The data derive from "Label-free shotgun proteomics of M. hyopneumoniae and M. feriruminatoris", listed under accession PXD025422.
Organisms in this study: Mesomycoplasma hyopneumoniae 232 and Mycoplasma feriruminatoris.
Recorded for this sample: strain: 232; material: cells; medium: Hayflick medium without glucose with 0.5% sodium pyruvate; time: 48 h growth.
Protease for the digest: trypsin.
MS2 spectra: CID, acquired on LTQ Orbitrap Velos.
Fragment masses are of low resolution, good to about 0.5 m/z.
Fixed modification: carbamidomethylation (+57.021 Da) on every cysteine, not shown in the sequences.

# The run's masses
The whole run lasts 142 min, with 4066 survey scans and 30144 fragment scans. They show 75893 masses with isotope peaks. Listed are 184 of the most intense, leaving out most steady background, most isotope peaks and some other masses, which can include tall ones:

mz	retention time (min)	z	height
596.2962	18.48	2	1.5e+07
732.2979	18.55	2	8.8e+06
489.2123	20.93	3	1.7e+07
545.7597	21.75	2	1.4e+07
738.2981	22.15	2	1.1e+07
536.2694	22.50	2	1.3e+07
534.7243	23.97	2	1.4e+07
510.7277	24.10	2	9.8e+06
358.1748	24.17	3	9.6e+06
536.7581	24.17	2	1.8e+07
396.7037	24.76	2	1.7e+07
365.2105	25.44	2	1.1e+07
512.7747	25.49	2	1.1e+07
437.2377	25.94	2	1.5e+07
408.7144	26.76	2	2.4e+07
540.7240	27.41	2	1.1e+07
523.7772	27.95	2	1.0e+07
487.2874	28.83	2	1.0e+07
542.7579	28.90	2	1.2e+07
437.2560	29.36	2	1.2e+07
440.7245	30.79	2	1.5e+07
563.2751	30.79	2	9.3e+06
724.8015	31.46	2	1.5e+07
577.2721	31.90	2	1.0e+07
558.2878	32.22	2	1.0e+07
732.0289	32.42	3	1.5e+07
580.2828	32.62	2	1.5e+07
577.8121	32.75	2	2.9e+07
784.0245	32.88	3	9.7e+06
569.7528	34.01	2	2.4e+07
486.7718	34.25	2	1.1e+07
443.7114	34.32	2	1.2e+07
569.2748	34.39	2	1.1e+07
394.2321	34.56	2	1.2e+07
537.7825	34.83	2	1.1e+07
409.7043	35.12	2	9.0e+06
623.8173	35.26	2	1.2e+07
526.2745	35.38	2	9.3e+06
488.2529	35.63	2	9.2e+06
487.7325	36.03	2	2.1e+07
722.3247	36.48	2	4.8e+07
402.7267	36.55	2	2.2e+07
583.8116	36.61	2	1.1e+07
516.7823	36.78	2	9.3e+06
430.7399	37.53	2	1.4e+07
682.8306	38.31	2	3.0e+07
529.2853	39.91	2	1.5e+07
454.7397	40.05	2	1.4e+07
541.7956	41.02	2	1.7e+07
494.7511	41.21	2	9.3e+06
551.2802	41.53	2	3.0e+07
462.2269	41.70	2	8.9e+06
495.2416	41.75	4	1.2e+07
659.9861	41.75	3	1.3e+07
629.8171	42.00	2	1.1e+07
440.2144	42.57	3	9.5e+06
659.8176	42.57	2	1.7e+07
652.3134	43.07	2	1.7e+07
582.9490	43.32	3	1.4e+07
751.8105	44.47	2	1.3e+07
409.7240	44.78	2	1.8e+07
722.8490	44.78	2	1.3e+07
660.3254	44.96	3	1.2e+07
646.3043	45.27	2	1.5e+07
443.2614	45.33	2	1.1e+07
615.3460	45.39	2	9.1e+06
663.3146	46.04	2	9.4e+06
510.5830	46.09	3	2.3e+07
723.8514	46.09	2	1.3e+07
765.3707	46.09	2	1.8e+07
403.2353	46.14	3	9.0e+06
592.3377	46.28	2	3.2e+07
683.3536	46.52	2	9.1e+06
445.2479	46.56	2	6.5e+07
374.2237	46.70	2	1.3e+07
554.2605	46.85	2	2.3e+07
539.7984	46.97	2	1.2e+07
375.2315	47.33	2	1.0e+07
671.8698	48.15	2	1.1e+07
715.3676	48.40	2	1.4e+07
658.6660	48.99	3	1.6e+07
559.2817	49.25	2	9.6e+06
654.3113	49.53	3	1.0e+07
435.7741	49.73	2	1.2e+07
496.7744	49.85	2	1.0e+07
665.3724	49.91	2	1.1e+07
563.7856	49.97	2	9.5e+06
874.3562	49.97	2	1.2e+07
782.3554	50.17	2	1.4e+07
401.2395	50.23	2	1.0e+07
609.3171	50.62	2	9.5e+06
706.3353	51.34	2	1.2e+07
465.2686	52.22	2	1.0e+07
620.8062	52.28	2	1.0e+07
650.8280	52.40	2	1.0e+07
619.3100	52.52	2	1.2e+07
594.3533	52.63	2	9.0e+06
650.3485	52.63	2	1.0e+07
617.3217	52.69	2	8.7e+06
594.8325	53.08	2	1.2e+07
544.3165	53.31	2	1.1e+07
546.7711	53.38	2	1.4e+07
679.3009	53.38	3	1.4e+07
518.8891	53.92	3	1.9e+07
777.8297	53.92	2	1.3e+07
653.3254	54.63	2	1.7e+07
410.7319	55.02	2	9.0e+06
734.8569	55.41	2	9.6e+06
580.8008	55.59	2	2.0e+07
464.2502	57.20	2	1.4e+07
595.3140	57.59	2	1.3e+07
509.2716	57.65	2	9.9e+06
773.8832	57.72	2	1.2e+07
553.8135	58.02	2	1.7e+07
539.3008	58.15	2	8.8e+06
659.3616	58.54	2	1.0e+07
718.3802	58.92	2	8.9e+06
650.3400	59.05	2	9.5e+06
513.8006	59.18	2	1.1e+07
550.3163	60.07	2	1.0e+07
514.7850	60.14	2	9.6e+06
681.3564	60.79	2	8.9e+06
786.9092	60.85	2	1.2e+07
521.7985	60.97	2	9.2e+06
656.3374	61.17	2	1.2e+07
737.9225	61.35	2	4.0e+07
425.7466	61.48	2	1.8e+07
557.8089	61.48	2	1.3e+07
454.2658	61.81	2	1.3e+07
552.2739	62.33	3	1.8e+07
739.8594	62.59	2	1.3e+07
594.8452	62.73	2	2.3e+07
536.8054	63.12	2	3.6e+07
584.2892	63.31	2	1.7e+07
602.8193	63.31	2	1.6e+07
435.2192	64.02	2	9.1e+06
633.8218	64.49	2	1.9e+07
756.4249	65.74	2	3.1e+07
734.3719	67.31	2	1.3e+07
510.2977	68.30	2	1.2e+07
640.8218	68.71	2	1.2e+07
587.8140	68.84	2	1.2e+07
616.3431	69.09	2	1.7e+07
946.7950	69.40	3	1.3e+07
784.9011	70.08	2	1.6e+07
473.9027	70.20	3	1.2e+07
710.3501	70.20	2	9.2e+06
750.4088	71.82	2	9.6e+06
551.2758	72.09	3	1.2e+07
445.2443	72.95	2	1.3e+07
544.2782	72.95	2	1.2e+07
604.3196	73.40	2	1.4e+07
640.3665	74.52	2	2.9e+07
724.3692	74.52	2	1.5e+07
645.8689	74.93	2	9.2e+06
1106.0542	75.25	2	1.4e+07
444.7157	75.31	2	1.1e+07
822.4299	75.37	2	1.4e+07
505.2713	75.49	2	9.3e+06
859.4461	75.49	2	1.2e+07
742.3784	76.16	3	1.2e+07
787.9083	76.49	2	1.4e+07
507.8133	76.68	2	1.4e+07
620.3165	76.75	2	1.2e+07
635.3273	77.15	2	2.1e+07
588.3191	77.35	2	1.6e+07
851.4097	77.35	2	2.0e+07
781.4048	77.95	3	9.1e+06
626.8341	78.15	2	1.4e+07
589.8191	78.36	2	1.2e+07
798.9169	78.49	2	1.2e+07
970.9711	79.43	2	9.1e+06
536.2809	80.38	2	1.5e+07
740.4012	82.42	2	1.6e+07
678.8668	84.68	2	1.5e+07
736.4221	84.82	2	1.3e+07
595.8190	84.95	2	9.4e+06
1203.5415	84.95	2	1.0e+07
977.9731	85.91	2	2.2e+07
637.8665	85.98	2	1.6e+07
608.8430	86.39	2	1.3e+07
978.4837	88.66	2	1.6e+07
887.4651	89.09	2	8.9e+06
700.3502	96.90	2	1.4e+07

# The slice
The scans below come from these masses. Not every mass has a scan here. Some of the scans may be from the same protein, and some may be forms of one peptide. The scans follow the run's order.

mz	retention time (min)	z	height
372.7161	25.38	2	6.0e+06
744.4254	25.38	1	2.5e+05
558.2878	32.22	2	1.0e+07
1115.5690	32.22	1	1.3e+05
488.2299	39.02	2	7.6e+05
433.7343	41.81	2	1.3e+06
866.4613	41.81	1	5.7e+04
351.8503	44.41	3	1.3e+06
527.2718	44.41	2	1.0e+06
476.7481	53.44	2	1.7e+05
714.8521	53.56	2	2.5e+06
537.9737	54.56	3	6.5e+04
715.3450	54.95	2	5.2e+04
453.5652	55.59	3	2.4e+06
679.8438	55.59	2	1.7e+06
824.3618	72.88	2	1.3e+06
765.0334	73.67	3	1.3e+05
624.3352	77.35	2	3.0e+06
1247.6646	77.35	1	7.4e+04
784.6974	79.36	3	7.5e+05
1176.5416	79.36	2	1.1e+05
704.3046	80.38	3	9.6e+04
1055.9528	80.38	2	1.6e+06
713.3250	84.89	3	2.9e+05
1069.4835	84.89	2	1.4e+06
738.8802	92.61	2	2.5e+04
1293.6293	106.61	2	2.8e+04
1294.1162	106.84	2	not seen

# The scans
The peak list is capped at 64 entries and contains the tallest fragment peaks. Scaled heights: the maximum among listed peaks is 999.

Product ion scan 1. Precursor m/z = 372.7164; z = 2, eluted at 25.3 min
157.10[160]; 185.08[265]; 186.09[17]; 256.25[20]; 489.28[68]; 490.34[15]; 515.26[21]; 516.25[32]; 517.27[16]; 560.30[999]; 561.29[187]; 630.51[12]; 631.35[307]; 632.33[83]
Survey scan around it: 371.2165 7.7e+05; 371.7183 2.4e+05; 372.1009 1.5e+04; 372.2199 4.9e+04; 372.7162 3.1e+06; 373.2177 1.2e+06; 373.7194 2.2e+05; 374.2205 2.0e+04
Shortlist: {"IAADLNK": "95%"}
Protein: Uncharacterized protein (mhp385, Q600R9, Mesomycoplasma hyopneumoniae)
Fragment ions:
a2+ 157.10
b2+ 185.08
b3+ 256.25
y4+ 489.28
y4+ isotope 490.34
y5+ 560.30
y5+ isotope 561.29
y6+ 631.35
y6+ isotope 632.33

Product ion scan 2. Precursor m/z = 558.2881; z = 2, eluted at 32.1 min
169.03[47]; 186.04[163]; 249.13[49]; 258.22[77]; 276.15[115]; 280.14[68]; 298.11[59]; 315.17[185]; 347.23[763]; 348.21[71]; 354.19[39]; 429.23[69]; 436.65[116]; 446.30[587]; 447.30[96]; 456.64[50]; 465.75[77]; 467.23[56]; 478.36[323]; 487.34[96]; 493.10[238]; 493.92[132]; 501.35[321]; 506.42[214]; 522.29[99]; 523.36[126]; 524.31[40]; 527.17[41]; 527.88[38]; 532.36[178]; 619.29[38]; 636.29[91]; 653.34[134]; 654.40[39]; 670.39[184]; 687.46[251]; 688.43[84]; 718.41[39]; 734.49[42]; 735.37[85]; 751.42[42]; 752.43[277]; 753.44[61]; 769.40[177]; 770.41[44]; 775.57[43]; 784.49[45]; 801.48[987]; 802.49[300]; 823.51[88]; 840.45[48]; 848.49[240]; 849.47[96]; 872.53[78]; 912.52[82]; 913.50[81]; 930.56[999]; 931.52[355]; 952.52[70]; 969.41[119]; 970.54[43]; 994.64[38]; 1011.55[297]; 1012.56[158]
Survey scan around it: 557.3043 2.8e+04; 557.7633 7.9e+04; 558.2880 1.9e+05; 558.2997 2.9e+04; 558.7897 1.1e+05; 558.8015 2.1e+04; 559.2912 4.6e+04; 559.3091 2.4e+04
Shortlist: {"NAENQIVAEK": "99%"}
Protein: Uncharacterized protein (mhp385, Q600R9, Mesomycoplasma hyopneumoniae)
Fragment ions:
b2-NH3+ 169.03
b2+ 186.04
y2-H2O+ 258.22
y2+ 276.15
y5++ 280.14
b3-NH3+ 298.11
b3+ 315.17
y3+ 347.23
y4+ 446.30
y4+ isotope 447.30
y8++ 465.75
y9++ 501.35
b6-NH3+ 653.34
b6-NH3+ isotope 654.40
b6+ 670.39
y6+ 687.46
y6+ isotope 688.43
b7-H2O+ 751.42
b7-NH3+ 752.43
b7-NH3+ isotope 753.44
b7+ 769.40
b7+ isotope 770.41
y7-NH3+ 784.49
y7+ 801.48
y7+ isotope 802.49
b8-NH3+ 823.51
b8+ 840.45
y8-H2O+ 912.52
y8+ 930.56
y8+ isotope 931.52
b9-NH3+ 952.52
b9+ 969.41
b9+ isotope 970.54

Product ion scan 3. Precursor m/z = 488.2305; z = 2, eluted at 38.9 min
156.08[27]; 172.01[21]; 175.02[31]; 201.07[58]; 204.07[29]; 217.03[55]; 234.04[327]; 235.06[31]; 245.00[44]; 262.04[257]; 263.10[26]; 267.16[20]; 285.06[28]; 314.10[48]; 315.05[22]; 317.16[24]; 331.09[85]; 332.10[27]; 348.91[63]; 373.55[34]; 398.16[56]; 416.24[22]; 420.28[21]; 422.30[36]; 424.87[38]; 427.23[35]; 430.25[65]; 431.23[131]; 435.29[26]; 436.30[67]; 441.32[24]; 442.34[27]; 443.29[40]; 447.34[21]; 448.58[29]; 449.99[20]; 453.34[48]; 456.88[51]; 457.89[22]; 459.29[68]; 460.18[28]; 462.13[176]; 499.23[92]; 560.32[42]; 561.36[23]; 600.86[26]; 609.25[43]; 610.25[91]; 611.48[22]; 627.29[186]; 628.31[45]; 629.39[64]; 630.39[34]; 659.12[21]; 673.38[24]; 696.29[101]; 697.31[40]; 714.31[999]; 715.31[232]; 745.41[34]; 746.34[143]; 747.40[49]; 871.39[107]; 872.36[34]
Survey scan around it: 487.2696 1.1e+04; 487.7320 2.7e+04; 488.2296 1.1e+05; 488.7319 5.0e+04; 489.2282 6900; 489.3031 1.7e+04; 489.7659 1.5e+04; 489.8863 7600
Shortlist: {"NFSQTIEH": "99%"}
Protein: Uncharacterized protein (mhp385, Q600R9, Mesomycoplasma hyopneumoniae)
Fragment ions:
y1+ 156.08
a2+ 234.04
b2-NH3+ 245.00
b2+ 262.04
y2-H2O+ 267.16
y2+ 285.06
b3-H2O+ 331.09
y3+ 398.16
y7++ 431.23
y4+ 499.23
y5-H2O+ 609.25
y5-NH3+ 610.25
y5+ 627.29
y5+ isotope 628.31
b6-H2O+ 673.38
y6-H2O+ 696.29
y6+ 714.31
y6+ isotope 715.31

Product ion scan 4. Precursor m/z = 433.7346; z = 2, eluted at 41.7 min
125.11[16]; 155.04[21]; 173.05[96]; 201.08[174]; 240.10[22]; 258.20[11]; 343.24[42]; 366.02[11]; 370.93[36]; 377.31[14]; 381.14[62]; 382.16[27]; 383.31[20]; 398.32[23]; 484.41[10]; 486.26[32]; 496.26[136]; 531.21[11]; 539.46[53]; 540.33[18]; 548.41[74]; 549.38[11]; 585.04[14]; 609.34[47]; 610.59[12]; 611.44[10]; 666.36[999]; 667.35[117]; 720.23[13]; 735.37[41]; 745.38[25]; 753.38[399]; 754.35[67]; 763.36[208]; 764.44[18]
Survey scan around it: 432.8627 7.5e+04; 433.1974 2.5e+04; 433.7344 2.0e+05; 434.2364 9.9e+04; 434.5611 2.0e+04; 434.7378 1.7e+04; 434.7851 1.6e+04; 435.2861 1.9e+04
Shortlist: {"LSGIDYAK": "99%"}
Protein: Uncharacterized protein (mhp385, Q600R9, Mesomycoplasma hyopneumoniae)
Fragment ions:
a2+ 173.05
b2+ 201.08
b3-H2O+ 240.10
b3+ 258.20
a4+ 343.24
y3+ 381.14
b5+ 486.26
y4+ 496.26
y5+ 609.34
y6+ 666.36
y6+ isotope 667.35
y7-H2O+ 735.37
y7+ 753.38
y7+ isotope 754.35

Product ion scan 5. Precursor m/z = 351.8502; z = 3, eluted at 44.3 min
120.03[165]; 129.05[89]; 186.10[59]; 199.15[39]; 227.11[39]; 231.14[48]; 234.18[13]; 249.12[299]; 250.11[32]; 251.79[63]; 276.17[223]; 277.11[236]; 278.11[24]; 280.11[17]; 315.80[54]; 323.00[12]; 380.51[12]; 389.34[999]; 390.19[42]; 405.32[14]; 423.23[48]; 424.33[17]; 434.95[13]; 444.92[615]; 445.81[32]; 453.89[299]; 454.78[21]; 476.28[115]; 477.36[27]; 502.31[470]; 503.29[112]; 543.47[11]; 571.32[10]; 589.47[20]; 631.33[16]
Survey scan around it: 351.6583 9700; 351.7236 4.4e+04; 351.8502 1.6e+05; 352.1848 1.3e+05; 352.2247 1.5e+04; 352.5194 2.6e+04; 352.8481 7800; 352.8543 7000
Shortlist: {"FEFKPETR": "99%"}
Protein: Uncharacterized protein (mhp385, Q600R9, Mesomycoplasma hyopneumoniae)
Fragment ions:
imm(F) 120.03
a2+ 249.12
y4++ 251.79
y2+ 276.17
b2+ 277.11
y5++ 315.80
y6++ 389.34
y7-H2O++ 444.92
y7++ 453.89
y4+ 502.31
y4+ isotope 503.29

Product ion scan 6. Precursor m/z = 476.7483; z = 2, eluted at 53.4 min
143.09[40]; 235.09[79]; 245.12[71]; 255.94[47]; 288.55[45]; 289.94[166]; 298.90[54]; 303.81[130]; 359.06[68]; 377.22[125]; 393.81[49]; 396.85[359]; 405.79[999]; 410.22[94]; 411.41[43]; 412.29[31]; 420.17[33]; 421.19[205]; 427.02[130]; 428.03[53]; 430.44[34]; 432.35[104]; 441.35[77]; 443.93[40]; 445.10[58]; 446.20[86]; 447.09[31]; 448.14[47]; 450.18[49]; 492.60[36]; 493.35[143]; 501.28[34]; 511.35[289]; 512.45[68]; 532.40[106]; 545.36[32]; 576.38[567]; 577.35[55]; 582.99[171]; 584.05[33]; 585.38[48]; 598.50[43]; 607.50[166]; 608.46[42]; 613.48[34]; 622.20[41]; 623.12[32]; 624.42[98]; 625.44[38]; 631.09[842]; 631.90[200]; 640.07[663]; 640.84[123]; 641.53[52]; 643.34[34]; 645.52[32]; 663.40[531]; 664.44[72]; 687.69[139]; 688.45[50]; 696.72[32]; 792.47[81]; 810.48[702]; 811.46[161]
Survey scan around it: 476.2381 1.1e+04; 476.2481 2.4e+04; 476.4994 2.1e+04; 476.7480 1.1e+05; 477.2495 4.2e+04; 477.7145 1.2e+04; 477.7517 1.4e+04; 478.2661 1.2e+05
Shortlist: {"AAFSPNFAK": "95%"}
Protein: Uncharacterized protein (mhp385, Q600R9, Mesomycoplasma hyopneumoniae)
Fragment ions:
b2+ 143.09
b4+ 377.22
y7-H2O++ 396.85
y7++ 405.79
y8-H2O++ 432.35
y5+ 576.38
y5+ isotope 577.35
y6+ 663.40
y6+ isotope 664.44
y7-H2O+ 792.47
y7+ 810.48
y7+ isotope 811.46

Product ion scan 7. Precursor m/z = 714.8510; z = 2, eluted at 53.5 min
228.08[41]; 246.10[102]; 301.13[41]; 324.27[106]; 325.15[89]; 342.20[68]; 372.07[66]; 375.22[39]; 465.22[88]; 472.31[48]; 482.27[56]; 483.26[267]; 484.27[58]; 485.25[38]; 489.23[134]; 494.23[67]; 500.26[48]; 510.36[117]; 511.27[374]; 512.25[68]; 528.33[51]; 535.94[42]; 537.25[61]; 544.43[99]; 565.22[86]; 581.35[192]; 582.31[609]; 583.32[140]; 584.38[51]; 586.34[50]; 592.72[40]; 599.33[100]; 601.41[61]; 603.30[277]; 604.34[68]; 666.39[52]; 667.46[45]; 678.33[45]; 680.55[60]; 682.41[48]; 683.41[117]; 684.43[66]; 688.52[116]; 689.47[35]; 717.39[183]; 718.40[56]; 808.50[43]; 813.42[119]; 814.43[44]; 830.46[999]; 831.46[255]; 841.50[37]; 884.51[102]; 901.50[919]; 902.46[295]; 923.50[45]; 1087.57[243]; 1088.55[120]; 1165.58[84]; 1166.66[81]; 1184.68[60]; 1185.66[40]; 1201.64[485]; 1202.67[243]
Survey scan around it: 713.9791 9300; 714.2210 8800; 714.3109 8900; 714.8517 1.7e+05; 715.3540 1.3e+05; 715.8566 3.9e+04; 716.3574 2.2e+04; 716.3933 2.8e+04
Shortlist: {"QVNWAINNNEAR": "99%"}
Protein: Uncharacterized protein (mhp385, Q600R9, Mesomycoplasma hyopneumoniae)
Fragment ions:
y2+ 246.10
b3-H2O+ 324.27
b3+ 342.20
y3+ 375.22
y4-NH3+ 472.31
y4+ 489.23
a4+ 500.26
b4-H2O+ 510.36
b4-NH3+ 511.27
b4-NH3+ isotope 512.25
b4+ 528.33
y9++ 544.43
b5-H2O+ 581.35
b5-NH3+ 582.31
b5-NH3+ isotope 583.32
y5-NH3+ 586.34
b5+ 599.33
y10++ 601.41
y5+ 603.30
y5+ isotope 604.34
y6+ 717.39
y6+ isotope 718.40
b7-H2O+ 808.50
y7-NH3+ 813.42
y7-NH3+ isotope 814.43
y7+ 830.46
y7+ isotope 831.46
y8-NH3+ 884.51
y8+ 901.50
y8+ isotope 902.46
b8-NH3+ 923.50
y9+ 1087.57
y9+ isotope 1088.55
b10-H2O+ 1165.58
y10-NH3+ 1184.68
y10-NH3+ isotope 1185.66
y10+ 1201.64
y10+ isotope 1202.67

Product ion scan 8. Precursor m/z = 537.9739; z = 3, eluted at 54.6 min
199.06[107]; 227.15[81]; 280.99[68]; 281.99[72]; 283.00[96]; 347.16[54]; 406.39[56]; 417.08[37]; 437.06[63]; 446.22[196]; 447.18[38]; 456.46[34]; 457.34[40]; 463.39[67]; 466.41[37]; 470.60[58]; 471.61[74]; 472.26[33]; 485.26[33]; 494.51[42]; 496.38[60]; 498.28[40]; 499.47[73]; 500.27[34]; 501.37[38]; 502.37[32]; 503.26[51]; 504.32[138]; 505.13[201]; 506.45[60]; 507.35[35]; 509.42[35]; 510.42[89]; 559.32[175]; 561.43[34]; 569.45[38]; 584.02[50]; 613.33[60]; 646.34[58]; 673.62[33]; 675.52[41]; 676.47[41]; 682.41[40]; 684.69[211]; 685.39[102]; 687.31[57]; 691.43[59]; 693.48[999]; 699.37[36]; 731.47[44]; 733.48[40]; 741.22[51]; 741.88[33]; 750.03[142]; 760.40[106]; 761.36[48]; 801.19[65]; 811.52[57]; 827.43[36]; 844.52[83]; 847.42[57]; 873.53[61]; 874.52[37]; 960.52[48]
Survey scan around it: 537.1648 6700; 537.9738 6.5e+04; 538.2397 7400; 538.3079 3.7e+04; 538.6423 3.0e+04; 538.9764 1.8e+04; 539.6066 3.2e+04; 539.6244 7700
Against scan 2, this peptide measures about 496.34 Da heavier. Recurring here: that scan's y3+, y4+, y6+ and y9++. Moved by the same mass: scan 2's b2+ to 682.41 (b6+ here), b3+ to 811.52 (b7+ here).
Shortlist: {"IILRN[Deamidated]AENQIVAEK": "95%"}
Protein: Uncharacterized protein (mhp385, Q600R9, Mesomycoplasma hyopneumoniae)
Fragment ions:
a2+ 199.06
b2+ 227.15
y3+ 347.16
y4+ 446.22
y4+ isotope 447.18
b4+ 496.38
y9++ 501.37
y5+ 559.32
b6+ 682.41
y12-H2O++ or y12-NH3++ 684.69
y6+ 687.31
y12++ 693.48
b13++ 733.48
y13++ 750.03
b7+ 811.52

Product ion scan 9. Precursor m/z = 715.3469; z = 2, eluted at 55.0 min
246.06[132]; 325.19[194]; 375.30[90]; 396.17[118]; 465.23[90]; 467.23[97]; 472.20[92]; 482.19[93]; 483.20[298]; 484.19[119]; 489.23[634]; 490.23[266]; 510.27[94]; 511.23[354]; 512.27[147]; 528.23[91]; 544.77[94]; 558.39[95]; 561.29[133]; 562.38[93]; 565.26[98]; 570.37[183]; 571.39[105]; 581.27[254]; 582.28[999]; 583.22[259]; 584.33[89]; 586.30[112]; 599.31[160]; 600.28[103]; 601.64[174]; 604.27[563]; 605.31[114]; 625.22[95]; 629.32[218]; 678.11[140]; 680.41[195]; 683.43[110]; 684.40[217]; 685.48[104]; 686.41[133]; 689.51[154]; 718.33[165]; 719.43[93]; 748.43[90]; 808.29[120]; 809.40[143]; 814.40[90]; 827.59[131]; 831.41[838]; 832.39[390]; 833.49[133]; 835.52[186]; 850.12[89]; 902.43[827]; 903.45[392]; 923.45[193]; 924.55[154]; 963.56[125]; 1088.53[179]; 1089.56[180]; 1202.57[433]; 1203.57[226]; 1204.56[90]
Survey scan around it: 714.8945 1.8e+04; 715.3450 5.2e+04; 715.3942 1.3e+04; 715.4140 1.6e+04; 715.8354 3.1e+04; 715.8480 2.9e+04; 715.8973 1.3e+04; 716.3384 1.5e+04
Against scan 7, the neutral mass is about 0.99 Da heavier. Recurring here: scan 7's b4+, b5+, y2+, y3+, y4+ and y9++.
Shortlist: {"QVNWAINN[Deamidated]NEAR": "85%", "QVNWAINNN[Deamidated]EAR": "15%"}
Protein: Uncharacterized protein (mhp385, Q600R9, Mesomycoplasma hyopneumoniae)
Fragment ions, taking the likeliest candidate:
y2+ 246.06
b3-NH3+ 325.19
y3+ 375.30
y4-NH3+ 472.20
y4+ 489.23
y4+ isotope 490.23
b4-H2O+ 510.27
b4-NH3+ 511.23
b4-NH3+ isotope 512.27
b4+ 528.23
y9++ 544.77
b5-H2O+ 581.27
b5-NH3+ 582.28
b5-NH3+ isotope 583.22
y5-H2O+ 586.30
b5+ 599.31
y5+ 604.27
y5+ isotope 605.31
a6+ 684.40
y6+ 718.33
y6+ isotope 719.43
b7-NH3+ 809.40
y7-NH3+ 814.40
y7+ 831.41
y7+ isotope 832.39
y8+ 902.43
y8+ isotope 903.45
b8-H2O+ 923.45
y9+ 1088.53
y10+ 1202.57
y10+ isotope 1203.57

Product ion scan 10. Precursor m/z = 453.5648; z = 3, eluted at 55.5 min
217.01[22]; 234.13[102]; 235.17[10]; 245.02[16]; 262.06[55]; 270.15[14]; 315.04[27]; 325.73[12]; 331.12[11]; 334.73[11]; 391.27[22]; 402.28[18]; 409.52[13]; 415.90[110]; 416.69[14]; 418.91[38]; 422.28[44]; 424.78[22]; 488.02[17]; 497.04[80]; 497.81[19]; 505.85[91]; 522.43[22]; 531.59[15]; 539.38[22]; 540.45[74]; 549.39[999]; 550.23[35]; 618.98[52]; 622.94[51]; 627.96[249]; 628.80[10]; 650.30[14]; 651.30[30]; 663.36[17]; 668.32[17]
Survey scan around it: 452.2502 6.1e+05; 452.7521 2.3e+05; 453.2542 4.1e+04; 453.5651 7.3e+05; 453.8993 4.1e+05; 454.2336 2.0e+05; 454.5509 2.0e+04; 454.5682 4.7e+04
Compared with scan 3, the neutral mass is about 383.23 Da heavier. The peaks in common include scan 3's b2+. Shifted by that mass, divided by the ion's charge: scan 3's y1+ to 539.38 (y4+ here), y7++ to 622.94 (y10++ here).
Shortlist: {"NFSQTIEHLNR": "99%"}
Protein: Uncharacterized protein (mhp385, Q600R9, Mesomycoplasma hyopneumoniae)
Fragment ions:
a2+ 234.13
b2+ 262.06
y6++ 391.27
y10+++ 415.90
y8++ 505.85
y4+ 539.38
y9++ 549.39
y10++ 622.94
y5-NH3+ 651.30

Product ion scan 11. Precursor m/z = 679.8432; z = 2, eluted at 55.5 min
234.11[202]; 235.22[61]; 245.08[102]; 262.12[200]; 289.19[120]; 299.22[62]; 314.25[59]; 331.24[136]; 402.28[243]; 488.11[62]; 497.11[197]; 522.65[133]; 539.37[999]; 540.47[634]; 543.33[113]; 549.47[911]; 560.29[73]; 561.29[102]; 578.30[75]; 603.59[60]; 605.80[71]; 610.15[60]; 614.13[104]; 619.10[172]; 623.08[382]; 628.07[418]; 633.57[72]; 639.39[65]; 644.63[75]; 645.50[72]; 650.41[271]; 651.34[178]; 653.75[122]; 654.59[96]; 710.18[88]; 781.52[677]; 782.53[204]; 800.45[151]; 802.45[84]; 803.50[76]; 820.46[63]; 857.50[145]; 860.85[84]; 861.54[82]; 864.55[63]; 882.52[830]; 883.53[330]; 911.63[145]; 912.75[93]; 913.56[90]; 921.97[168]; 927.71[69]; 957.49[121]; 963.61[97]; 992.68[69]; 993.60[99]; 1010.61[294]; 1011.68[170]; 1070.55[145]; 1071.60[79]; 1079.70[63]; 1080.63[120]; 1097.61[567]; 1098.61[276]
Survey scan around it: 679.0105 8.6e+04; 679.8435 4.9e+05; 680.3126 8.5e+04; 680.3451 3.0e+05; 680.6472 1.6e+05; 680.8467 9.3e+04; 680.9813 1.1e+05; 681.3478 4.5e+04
Same neutral mass as scan 10, in a different charge state and at about the same time. Recurring here: that scan's b2+, y4+, y9++ and y10++.
Shortlist: {"NFSQTIEHLNR": "99%"}
Protein: Uncharacterized protein (mhp385, Q600R9, Mesomycoplasma hyopneumoniae)
Fragment ions:
a2+ 234.11
b2-NH3+ 245.08
b2+ 262.12
y2+ 289.19
b3-H2O+ 331.24
y3+ 402.28
y4+ 539.37
y9++ 549.47
b5-H2O+ 560.29
b5-NH3+ 561.29
b5+ 578.30
y10++ 623.08
y5-H2O+ 650.41
y6+ 781.52
y6+ isotope 782.53
b7-H2O+ 802.45
b7+ 820.46
y7-H2O+ 864.55
y7+ 882.52
y7+ isotope 883.53
b8+ 957.49
y8-H2O+ 992.68
y8+ 1010.61
y8+ isotope 1011.68
b9+ 1070.55
b9+ isotope 1071.60
y9-H2O+ 1079.70
y9+ 1097.61
y9+ isotope 1098.61

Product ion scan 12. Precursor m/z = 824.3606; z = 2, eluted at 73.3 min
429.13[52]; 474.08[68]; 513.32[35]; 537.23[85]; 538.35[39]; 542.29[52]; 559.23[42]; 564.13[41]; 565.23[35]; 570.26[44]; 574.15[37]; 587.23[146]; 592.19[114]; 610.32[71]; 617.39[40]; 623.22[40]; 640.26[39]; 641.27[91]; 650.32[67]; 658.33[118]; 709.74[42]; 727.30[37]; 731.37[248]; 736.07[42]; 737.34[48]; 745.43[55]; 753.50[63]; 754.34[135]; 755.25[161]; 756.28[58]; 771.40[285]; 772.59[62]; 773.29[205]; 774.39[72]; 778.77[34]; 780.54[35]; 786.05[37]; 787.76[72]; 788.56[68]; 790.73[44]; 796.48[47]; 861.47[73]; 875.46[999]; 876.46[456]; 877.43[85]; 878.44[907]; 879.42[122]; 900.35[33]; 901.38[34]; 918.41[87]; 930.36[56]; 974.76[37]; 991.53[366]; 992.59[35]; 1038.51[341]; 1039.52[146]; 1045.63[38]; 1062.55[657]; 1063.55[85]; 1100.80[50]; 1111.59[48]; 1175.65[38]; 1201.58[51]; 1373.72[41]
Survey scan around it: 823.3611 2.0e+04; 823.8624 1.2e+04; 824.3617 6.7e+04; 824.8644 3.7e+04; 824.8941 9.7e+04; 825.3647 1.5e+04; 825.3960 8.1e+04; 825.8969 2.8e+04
Shortlist: {"SEDDYYPQINFEK": "99%"}
Protein: Uncharacterized protein (mhp385, Q600R9, Mesomycoplasma hyopneumoniae)
Fragment ions:
b4-H2O+ 429.13
y4+ 537.23
y4+ isotope 538.35
b5-H2O+ 592.19
b5+ 610.32
y5+ 650.32
b6-H2O+ 755.25
b6-H2O+ isotope 756.28
b6+ 773.29
b6+ isotope 774.39
y7+ 875.46
y7+ isotope 876.46
y8+ 1038.51
y8+ isotope 1039.52
b9+ 1111.59
y9+ 1201.58

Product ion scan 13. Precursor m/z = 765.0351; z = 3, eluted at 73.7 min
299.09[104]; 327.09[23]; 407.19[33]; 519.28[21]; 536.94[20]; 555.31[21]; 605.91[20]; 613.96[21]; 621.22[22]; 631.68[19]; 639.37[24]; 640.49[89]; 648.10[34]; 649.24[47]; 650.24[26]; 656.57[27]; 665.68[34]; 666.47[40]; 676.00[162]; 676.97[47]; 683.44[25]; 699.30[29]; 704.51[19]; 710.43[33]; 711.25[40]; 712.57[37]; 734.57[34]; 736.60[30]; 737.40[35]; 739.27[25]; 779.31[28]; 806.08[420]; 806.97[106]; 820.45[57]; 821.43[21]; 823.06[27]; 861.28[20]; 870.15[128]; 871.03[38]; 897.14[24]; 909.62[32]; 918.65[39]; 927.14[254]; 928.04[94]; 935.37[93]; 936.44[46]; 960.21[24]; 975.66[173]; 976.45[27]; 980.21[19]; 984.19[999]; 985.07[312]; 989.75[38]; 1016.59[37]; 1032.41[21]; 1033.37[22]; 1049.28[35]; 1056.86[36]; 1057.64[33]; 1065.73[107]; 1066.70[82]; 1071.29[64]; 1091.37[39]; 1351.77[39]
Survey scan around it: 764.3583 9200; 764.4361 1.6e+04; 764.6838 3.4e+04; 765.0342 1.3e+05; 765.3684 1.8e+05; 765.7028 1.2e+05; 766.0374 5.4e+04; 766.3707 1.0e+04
Shortlist: {"YYNNQIFATQNEREDFLK": "99%"}
Protein: Uncharacterized protein (mhp385, Q600R9, Mesomycoplasma hyopneumoniae)
Fragment ions:
a2+ 299.09
b2+ 327.09
y3+ 407.19
b4+ 555.31
y10++ 640.49
y11++ 676.00
b5+ 683.44
b6-NH3+ 779.31
y13++ 806.08
y14++ 870.15
y15++ 927.14
b15-NH3++ or b15-H2O++ 935.37
y16++ 984.19
y8-H2O+ 1032.41
y17++ 1065.73

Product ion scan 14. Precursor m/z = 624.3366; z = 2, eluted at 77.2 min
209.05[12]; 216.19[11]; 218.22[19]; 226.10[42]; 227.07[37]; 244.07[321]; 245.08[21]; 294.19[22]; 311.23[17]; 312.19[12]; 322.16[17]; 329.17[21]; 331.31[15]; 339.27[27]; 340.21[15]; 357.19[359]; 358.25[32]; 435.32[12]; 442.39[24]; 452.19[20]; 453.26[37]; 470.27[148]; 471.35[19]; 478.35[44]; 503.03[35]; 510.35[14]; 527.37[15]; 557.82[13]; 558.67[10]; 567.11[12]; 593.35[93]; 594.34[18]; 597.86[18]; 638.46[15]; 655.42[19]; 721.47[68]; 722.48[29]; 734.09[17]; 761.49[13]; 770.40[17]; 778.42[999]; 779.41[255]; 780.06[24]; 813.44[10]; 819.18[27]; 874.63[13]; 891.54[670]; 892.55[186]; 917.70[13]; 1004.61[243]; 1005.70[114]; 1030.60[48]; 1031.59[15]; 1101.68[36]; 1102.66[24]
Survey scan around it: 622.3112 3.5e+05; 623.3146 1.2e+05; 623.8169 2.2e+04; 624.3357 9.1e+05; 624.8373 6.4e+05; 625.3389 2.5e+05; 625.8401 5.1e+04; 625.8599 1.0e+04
Shortlist: {"DQILGQDFLAK": "99%"}
Protein: Uncharacterized protein (mhp385, Q600R9, Mesomycoplasma hyopneumoniae)
Fragment ions:
y2+ 218.22
b2-H2O+ 226.10
b2+ 244.07
a3+ 329.17
y3+ 331.31
b3-H2O+ 339.27
b3+ 357.19
b3+ isotope 358.25
a4+ 442.39
b4-NH3+ 453.26
b4+ 470.27
b4+ isotope 471.35
y4+ 478.35
y9++ 503.03
y5+ 593.35
y5+ isotope 594.34
b6+ 655.42
y6+ 721.47
y6+ isotope 722.48
y7+ 778.42
y7+ isotope 779.41
y8+ 891.54
y8+ isotope 892.55
y9+ 1004.61
y9+ isotope 1005.70
b9+ 1030.60
b9+ isotope 1031.59
b10+ 1101.68
b10+ isotope 1102.66

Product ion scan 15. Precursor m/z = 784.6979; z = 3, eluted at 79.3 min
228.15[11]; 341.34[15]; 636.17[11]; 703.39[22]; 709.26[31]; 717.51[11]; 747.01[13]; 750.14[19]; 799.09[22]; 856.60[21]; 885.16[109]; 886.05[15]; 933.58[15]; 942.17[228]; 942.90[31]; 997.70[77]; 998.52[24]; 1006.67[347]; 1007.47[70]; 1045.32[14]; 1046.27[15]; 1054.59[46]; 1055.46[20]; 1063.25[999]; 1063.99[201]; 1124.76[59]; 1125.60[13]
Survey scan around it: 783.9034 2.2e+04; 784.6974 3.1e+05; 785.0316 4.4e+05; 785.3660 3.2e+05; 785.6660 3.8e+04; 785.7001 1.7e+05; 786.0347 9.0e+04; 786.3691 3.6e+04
Shortlist: {"NILENGDYYGYEFNEDRLK": "90%"}
Protein: Uncharacterized protein (mhp385, Q600R9, Mesomycoplasma hyopneumoniae)
Fragment ions:
b2+ 228.15
y12++ 799.09
y13++ 856.60
y14++ 885.16
y15++ 942.17
y16-H2O++ 997.70
y16++ 1006.67
y17++ 1063.25

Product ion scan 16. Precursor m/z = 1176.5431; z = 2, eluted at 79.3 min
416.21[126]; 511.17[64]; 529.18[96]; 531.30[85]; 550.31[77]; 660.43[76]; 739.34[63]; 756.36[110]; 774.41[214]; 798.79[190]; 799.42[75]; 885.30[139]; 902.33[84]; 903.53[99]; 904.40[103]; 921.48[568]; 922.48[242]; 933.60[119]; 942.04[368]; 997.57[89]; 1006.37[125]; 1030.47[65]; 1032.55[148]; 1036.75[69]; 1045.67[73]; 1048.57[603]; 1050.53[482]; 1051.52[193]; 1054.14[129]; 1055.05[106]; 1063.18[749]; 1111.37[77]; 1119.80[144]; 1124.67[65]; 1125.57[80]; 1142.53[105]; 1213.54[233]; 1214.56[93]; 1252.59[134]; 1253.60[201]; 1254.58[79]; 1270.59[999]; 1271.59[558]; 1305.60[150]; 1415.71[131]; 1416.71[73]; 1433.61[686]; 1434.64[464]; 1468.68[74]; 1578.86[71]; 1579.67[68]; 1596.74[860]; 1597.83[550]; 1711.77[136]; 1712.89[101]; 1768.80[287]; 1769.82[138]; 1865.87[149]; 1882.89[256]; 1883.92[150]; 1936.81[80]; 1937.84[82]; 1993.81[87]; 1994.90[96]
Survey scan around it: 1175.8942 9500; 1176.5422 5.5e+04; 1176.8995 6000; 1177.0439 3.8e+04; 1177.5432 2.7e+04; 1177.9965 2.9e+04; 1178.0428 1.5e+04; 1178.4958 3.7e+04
Same neutral mass as scan 15, in a different charge state and at about the same time. Recurring here: scan 15's y12++, y15++, y16++ and y17++.
Shortlist: {"NILENGDYYGYEFNEDRLK": "99%"}
Protein: Uncharacterized protein (mhp385, Q600R9, Mesomycoplasma hyopneumoniae)
Fragment ions:
y3+ 416.21
y4+ 531.30
y5+ 660.43
b7-NH3+ 739.34
b7+ 756.36
y6+ 774.41
y12++ 798.79
b8-NH3+ 902.33
y7-H2O+ 903.53
y7-NH3+ 904.40
y7+ 921.48
y7+ isotope 922.48
y15++ 942.04
y16-H2O++ 997.57
y16++ 1006.37
y8-H2O+ 1032.55
y8+ 1050.53
y8+ isotope 1051.52
y17-H2O++ 1054.14
y17++ 1063.18
y18++ 1119.80
y9+ 1213.54
y9+ isotope 1214.56
y10-H2O+ 1252.59
y10-NH3+ 1253.60
y10-NH3+ isotope 1254.58
y10+ 1270.59
y10+ isotope 1271.59
y11-H2O+ 1415.71
y11+ 1433.61
y11+ isotope 1434.64
y12+ 1596.74
y12+ isotope 1597.83
y13+ 1711.77
y13+ isotope 1712.89
y14+ 1768.80
y14+ isotope 1769.82
y15-NH3+ 1865.87
y15+ 1882.89
y15+ isotope 1883.92
b16+ 1936.81
b16+ isotope 1937.84
y16-H2O+ 1993.81
y16-H2O+ isotope 1994.90

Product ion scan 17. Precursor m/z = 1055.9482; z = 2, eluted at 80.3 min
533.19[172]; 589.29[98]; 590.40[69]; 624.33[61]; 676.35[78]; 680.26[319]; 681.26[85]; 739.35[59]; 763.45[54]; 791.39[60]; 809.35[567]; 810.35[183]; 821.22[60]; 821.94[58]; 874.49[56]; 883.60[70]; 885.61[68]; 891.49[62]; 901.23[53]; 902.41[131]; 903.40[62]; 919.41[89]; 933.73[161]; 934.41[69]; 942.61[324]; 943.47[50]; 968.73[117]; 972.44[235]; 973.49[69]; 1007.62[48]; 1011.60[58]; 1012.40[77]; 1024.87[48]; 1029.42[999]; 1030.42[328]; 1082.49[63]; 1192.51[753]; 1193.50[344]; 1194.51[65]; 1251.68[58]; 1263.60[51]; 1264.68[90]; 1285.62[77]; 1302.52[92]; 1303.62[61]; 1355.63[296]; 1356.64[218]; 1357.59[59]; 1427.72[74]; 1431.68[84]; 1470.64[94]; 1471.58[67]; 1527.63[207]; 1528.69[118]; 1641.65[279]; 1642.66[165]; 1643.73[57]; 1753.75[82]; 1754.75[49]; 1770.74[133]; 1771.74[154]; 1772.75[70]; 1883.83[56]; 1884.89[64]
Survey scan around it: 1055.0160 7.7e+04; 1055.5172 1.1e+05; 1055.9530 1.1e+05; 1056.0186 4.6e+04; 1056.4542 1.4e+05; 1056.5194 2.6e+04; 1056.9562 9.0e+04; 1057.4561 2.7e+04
Relative to scan 16, the neutral mass is about 241.19 Da lighter. Moved by the same mass: that scan's y6+ to 533.19 (y4+ here), y7+ to 680.26 (y5+ here), y8+ to 809.35 (y6+ here), y9+ to 972.44 (y7+ here), y10+ to 1029.42 (y8+ here).
Shortlist: {"NILENGDYYGYEFNEDR": "99%"}
Protein: Uncharacterized protein (mhp385, Q600R9, Mesomycoplasma hyopneumoniae)
Fragment ions:
y4+ 533.19
b6-NH3+ 624.33
y5+ 680.26
y5+ isotope 681.26
b7-NH3+ 739.35
y6-H2O+ 791.39
y6+ 809.35
y6+ isotope 810.35
a8+ 891.49
b8-NH3+ 902.41
b8-NH3+ isotope 903.40
b8+ 919.41
y15++ 942.61
y7+ 972.44
y7+ isotope 973.49
y8-NH3+ 1012.40
y8+ 1029.42
y8+ isotope 1030.42
b9+ 1082.49
y9+ 1192.51
y9+ isotope 1193.50
b11-NH3+ 1285.62
b11+ 1302.52
b11+ isotope 1303.62
y10+ 1355.63
y10+ isotope 1356.64
b12+ 1431.68
y11+ 1470.64
y11+ isotope 1471.58
y12+ 1527.63
y12+ isotope 1528.69
y13+ 1641.65
y13+ isotope 1642.66
y14-NH3+ 1753.75
y14-NH3+ isotope 1754.75
y14+ 1770.74
y14+ isotope 1771.74
y15+ 1883.83
y15+ isotope 1884.89

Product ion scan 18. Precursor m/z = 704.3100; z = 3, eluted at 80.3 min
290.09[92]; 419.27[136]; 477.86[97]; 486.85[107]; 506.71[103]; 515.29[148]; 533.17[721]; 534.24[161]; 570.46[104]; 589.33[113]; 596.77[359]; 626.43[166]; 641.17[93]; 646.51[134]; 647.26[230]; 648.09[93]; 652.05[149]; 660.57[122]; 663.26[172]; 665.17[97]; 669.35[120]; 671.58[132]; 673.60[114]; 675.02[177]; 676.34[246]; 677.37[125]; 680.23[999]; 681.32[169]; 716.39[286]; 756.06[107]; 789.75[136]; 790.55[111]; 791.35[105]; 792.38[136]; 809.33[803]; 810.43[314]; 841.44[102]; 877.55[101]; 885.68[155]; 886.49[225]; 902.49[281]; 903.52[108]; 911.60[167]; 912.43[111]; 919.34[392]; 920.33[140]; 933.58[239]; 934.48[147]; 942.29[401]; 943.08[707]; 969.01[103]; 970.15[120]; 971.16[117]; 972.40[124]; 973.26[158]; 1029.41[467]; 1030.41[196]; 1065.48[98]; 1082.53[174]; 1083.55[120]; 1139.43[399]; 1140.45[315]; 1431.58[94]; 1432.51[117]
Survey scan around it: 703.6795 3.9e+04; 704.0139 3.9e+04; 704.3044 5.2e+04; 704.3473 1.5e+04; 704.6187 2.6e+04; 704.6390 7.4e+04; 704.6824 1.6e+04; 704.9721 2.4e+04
The same neutral mass as scan 17, at another charge and at about the same time. Shared peaks include that scan's b9+, b12+, y4+, y5+, y6+, y7+, y8+ and y15++.
Shortlist: {"NILENGDYYGYEFNEDR": "90%"}
Protein: Uncharacterized protein (mhp385, Q600R9, Mesomycoplasma hyopneumoniae)
Fragment ions:
y2+ 290.09
y3+ 419.27
y7++ 486.85
y8++ 515.29
y4+ 533.17
y4+ isotope 534.24
b10++ 570.46
y9++ 596.77
b6+ 641.17
b11++ 652.05
y5-NH3+ 663.26
y10-H2O++ 669.35
y5+ 680.23
y5+ isotope 681.32
b12++ 716.39
b13++ 789.75
y6+ 809.33
y6+ isotope 810.43
y14++ 885.68
b15-H2O++ 902.49
b15++ 911.60
b8+ 919.34
b8+ isotope 920.33
y15++ 942.29
b16++ 969.01
y7+ 972.40
y8+ 1029.41
y8+ isotope 1030.41
b9+ 1082.53
b9+ isotope 1083.55
b10+ 1139.43
b10+ isotope 1140.45
b12+ 1431.58

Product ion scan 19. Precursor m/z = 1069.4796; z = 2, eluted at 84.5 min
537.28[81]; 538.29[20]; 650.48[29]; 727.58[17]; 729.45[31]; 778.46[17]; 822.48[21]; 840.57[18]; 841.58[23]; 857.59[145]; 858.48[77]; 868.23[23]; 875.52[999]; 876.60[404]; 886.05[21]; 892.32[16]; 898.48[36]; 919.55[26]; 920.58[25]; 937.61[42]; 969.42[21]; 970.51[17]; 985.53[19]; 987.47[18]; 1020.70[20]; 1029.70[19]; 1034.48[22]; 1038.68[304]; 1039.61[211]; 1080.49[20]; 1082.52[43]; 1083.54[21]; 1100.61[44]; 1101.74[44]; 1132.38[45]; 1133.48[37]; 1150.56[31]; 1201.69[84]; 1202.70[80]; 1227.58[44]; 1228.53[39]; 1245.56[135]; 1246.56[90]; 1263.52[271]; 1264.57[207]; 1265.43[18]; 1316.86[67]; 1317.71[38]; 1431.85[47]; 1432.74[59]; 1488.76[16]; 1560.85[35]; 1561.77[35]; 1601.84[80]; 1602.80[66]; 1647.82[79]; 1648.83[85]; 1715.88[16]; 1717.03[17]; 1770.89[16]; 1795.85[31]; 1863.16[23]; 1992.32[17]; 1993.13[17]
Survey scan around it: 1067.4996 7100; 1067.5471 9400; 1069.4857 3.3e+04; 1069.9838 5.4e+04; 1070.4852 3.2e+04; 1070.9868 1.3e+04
Relative to scan 12, the neutral mass is about 490.24 Da heavier. Shared peaks include that scan's y4+, y5+, y7+, y8+ and y9+. Moved by the same mass: that scan's b5+ to 1100.61 (b9+ here), b6+ to 1263.52 (b10+ here), b9+ to 1601.84 (b13+ here).
Shortlist: {"ITEFSEDDYYPQINFEK": "99%"}
Protein: Uncharacterized protein (mhp385, Q600R9, Mesomycoplasma hyopneumoniae)
Fragment ions:
y4+ 537.28
y4+ isotope 538.29
y5+ 650.48
y6+ 778.46
b7+ 822.48
y7-H2O+ 857.59
y7+ 875.52
y7+ isotope 876.60
b8-H2O+ 919.55
b8+ 937.61
y8+ 1038.68
y8+ isotope 1039.61
b9-H2O+ 1082.52
b9-H2O+ isotope 1083.54
b9+ 1100.61
y9+ 1201.69
y9+ isotope 1202.70
b10-H2O+ 1245.56
b10-H2O+ isotope 1246.56
b10+ 1263.52
b10+ isotope 1264.57
y10+ 1316.86
y10+ isotope 1317.71
y11+ 1431.85
b12+ 1488.76
y12+ 1560.85
y12+ isotope 1561.77
b13+ 1601.84
b13+ isotope 1602.80
y13+ 1647.82
y13+ isotope 1648.83
b14+ 1715.88
b14+ isotope 1717.03
b15+ 1863.16

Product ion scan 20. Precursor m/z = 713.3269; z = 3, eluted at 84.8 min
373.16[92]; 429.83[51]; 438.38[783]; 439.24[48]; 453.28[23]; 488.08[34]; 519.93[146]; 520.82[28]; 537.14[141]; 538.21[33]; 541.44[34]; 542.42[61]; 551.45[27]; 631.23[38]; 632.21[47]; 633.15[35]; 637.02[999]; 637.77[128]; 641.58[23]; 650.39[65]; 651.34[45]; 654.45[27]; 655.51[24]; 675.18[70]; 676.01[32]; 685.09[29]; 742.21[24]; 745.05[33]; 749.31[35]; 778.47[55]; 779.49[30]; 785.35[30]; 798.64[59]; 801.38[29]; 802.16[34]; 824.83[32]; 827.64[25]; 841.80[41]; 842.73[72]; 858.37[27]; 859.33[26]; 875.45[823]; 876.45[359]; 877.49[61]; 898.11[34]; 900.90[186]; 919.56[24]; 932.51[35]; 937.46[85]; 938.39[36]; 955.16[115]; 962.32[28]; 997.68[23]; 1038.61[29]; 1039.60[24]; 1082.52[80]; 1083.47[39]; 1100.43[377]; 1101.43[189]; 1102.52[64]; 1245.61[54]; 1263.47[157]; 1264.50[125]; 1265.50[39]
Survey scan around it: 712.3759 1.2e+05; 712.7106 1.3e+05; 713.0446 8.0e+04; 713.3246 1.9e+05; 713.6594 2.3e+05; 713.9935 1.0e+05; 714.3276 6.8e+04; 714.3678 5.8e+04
The same neutral mass as scan 19, in a different charge state and at about the same time. Recurring here: that scan's b8+, b9+, b10+, y4+, y5+, y6+, y7+ and y8+.
Shortlist: {"ITEFSEDDYYPQINFEK": "99%"}
Protein: Uncharacterized protein (mhp385, Q600R9, Mesomycoplasma hyopneumoniae)
Fragment ions:
y7++ 438.38
y8++ 519.93
y4+ 537.14
y4+ isotope 538.21
y5+ 650.39
y6+ 778.47
y6+ isotope 779.49
b13++ 801.38
y7+ 875.45
y7+ isotope 876.45
b8+ 937.46
b8+ isotope 938.39
y8+ 1038.61
y8+ isotope 1039.60
b9+ 1100.43
b9+ isotope 1101.43
b10+ 1263.47
b10+ isotope 1264.50

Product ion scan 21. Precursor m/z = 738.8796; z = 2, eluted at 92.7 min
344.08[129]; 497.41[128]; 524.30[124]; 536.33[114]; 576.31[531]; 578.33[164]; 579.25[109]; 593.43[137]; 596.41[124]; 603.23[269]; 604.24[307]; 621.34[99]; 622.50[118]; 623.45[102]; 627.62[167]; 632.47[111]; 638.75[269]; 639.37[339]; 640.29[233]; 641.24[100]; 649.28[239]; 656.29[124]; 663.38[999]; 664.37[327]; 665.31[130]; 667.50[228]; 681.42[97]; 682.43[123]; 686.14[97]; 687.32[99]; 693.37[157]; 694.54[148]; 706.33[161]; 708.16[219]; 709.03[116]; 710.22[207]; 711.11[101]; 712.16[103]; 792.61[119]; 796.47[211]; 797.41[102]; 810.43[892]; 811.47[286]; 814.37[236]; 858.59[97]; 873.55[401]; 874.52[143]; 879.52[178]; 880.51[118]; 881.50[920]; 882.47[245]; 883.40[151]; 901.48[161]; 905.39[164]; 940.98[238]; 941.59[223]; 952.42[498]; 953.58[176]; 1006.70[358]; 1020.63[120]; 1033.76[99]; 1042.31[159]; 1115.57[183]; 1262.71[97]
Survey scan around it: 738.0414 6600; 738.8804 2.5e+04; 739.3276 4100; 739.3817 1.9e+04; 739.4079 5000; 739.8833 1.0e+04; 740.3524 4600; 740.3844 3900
Against scan 6, this peptide measures about 524.26 Da heavier. Recurring here: scan 6's y5+, y6+ and y7+. Moved by the same mass: scan 6's b2+ to 667.50 (b6+ here), b4+ to 901.48 (b8+ here).
Shortlist: {"LTFYAAFSPNFAK": "99%"}
Protein: Uncharacterized protein (mhp385, Q600R9, Mesomycoplasma hyopneumoniae)
Fragment ions:
y5+ 576.31
b5-H2O+ 578.33
b5+ 596.41
b6-H2O+ 649.28
y6+ 663.38
y6+ isotope 664.37
b6+ 667.50
y12++ 682.43
b7-H2O+ 796.47
b7-H2O+ isotope 797.41
y7+ 810.43
y7+ isotope 811.47
b7+ 814.37
y8+ 881.50
y8+ isotope 882.47
b8+ 901.48
y9+ 952.42
y9+ isotope 953.58
y10+ 1115.57
y11+ 1262.71

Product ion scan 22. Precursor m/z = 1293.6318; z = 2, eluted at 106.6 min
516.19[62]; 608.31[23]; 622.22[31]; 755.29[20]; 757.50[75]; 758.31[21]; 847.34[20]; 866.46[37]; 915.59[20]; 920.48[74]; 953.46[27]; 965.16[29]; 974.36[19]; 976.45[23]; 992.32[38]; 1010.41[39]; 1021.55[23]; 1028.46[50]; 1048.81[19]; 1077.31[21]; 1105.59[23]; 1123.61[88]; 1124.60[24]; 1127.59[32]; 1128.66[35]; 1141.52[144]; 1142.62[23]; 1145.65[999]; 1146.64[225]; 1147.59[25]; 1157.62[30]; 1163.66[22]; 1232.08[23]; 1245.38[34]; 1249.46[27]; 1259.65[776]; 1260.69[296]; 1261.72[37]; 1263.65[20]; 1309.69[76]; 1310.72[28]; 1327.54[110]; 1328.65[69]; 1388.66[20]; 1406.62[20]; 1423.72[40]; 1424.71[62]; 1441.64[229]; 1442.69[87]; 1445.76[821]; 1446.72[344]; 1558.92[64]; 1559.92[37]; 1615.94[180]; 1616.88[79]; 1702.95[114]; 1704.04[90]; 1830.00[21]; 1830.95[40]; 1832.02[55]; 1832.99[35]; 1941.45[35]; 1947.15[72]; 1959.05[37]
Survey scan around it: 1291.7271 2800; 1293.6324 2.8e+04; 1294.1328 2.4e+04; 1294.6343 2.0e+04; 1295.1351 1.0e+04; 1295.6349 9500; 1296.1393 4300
Shortlist: {"EFSYLDESGIWNPQYQIELVR": "99%"}
Protein: Uncharacterized protein (mhp385, Q600R9, Mesomycoplasma hyopneumoniae)
Fragment ions:
y4+ 516.19
b5-H2O+ 622.22
b6+ 755.29
y6+ 757.50
y6+ isotope 758.31
b7-H2O+ 866.46
y7+ 920.48
b8-H2O+ 953.46
b9-H2O+ 1010.41
y17-H2O++ 1021.55
b9+ 1028.46
b10-H2O+ 1123.61
b10-H2O+ isotope 1124.60
y9-H2O+ 1127.59
y9-NH3+ 1128.66
b10+ 1141.52
b10+ isotope 1142.62
y9+ 1145.65
y9+ isotope 1146.64
y10+ 1259.65
y10+ isotope 1260.69
b11-H2O+ 1309.69
b11-H2O+ isotope 1310.72
b11+ 1327.54
b11+ isotope 1328.65
b12-H2O+ 1423.72
b12-NH3+ 1424.71
b12+ 1441.64
b12+ isotope 1442.69
y11+ 1445.76
y11+ isotope 1446.72
y12+ 1558.92
y12+ isotope 1559.92
y13+ 1615.94
y13+ isotope 1616.88
y14+ 1702.95
y14+ isotope 1704.04
y15+ 1832.02
y15+ isotope 1832.99

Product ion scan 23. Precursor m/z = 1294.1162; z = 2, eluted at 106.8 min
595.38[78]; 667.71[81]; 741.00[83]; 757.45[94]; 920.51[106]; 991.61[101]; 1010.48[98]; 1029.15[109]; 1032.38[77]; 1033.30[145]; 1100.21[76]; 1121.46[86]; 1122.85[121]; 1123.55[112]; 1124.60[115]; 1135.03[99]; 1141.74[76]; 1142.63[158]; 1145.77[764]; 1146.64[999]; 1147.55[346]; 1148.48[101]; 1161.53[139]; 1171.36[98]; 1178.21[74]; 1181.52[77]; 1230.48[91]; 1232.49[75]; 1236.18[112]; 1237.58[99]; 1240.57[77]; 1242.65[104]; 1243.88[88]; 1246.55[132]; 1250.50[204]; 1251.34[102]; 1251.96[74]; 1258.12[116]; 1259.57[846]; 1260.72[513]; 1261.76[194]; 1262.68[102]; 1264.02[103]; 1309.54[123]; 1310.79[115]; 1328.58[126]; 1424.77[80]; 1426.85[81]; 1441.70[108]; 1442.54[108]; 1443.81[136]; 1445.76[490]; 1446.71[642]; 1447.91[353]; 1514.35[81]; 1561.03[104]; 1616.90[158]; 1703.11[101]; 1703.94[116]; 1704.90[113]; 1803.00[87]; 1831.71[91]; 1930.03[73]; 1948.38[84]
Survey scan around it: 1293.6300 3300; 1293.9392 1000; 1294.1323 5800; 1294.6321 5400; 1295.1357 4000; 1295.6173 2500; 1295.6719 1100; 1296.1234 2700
Against scan 22, the neutral mass is about 0.97 Da heavier. Shared peaks include that scan's b10+, y6+, y7+ and y9+.
Shortlist: {"EFSYLDESGIWN[Deamidated]PQYQIELVR": "60%", "EFSYLDESGIWNPQ[Deamidated]YQIELVR": "30%"}
Protein: Uncharacterized protein (mhp385, Q600R9, Mesomycoplasma hyopneumoniae)
Fragment ions, taking the likeliest candidate:
y6+ 757.45
y7+ 920.51
b9-H2O+ 1010.48
b10-H2O+ 1123.55
b10+ 1141.74
y9+ 1145.77
y10-H2O+ 1242.65
y10+ 1260.72
y10+ isotope 1261.76
b11-H2O+ 1309.54
y11+ 1446.71
y11+ isotope 1447.91
y13+ 1616.90
y14+ 1703.94
y14+ isotope 1704.90
y16-H2O+ 1930.03

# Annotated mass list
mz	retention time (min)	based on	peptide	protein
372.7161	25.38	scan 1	IAADLNK	mhp385
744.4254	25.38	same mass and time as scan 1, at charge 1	IAADLNK	mhp385
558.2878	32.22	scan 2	NAENQIVAEK	mhp385
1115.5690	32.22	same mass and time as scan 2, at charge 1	NAENQIVAEK	mhp385
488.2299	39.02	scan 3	NFSQTIEH	mhp385
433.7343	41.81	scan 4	LSGIDYAK	mhp385
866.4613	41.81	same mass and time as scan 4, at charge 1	LSGIDYAK	mhp385
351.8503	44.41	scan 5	FEFKPETR	mhp385
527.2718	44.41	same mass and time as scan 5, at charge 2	FEFKPETR	mhp385
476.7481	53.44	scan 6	AAFSPNFAK	mhp385
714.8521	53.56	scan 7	QVNWAINNNEAR	mhp385
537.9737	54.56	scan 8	IILRN[Deamidated]AENQIVAEK	mhp385
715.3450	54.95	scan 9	QVNWAINN[Deamidated]NEAR (site uncertain)	mhp385
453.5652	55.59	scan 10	NFSQTIEHLNR	mhp385
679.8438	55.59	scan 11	NFSQTIEHLNR	mhp385
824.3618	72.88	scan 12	SEDDYYPQINFEK	mhp385
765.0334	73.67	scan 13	YYNNQIFATQNEREDFLK	mhp385
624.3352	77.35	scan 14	DQILGQDFLAK	mhp385
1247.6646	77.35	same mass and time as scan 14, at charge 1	DQILGQDFLAK	mhp385
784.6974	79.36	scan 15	NILENGDYYGYEFNEDRLK	mhp385
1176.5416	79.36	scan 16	NILENGDYYGYEFNEDRLK	mhp385
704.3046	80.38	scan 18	NILENGDYYGYEFNEDR	mhp385
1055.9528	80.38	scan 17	NILENGDYYGYEFNEDR	mhp385
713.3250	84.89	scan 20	ITEFSEDDYYPQINFEK	mhp385
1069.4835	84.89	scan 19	ITEFSEDDYYPQINFEK	mhp385
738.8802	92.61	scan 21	LTFYAAFSPNFAK	mhp385
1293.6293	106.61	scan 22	EFSYLDESGIWNPQYQIELVR	mhp385
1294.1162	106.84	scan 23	EFSYLDESGIWN[Deamidated]PQYQIELVR (site uncertain)	mhp385

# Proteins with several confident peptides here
- Scans 1, 2, 3, 4, 5, 6, 7, 8, 9, 10, 11, 12, 13, 14, 15, 16, 17, 18, 19, 20, 21, 22 and 23: 17 peptides of Uncharacterized protein (mhp385, Q600R9, Mesomycoplasma hyopneumoniae). These scans cover residues 219-230, 251-282, 291-303, 305-311, 338-354, 368-385, 406-413, 446-470, 487-494 and 522-540 of its 988 residues.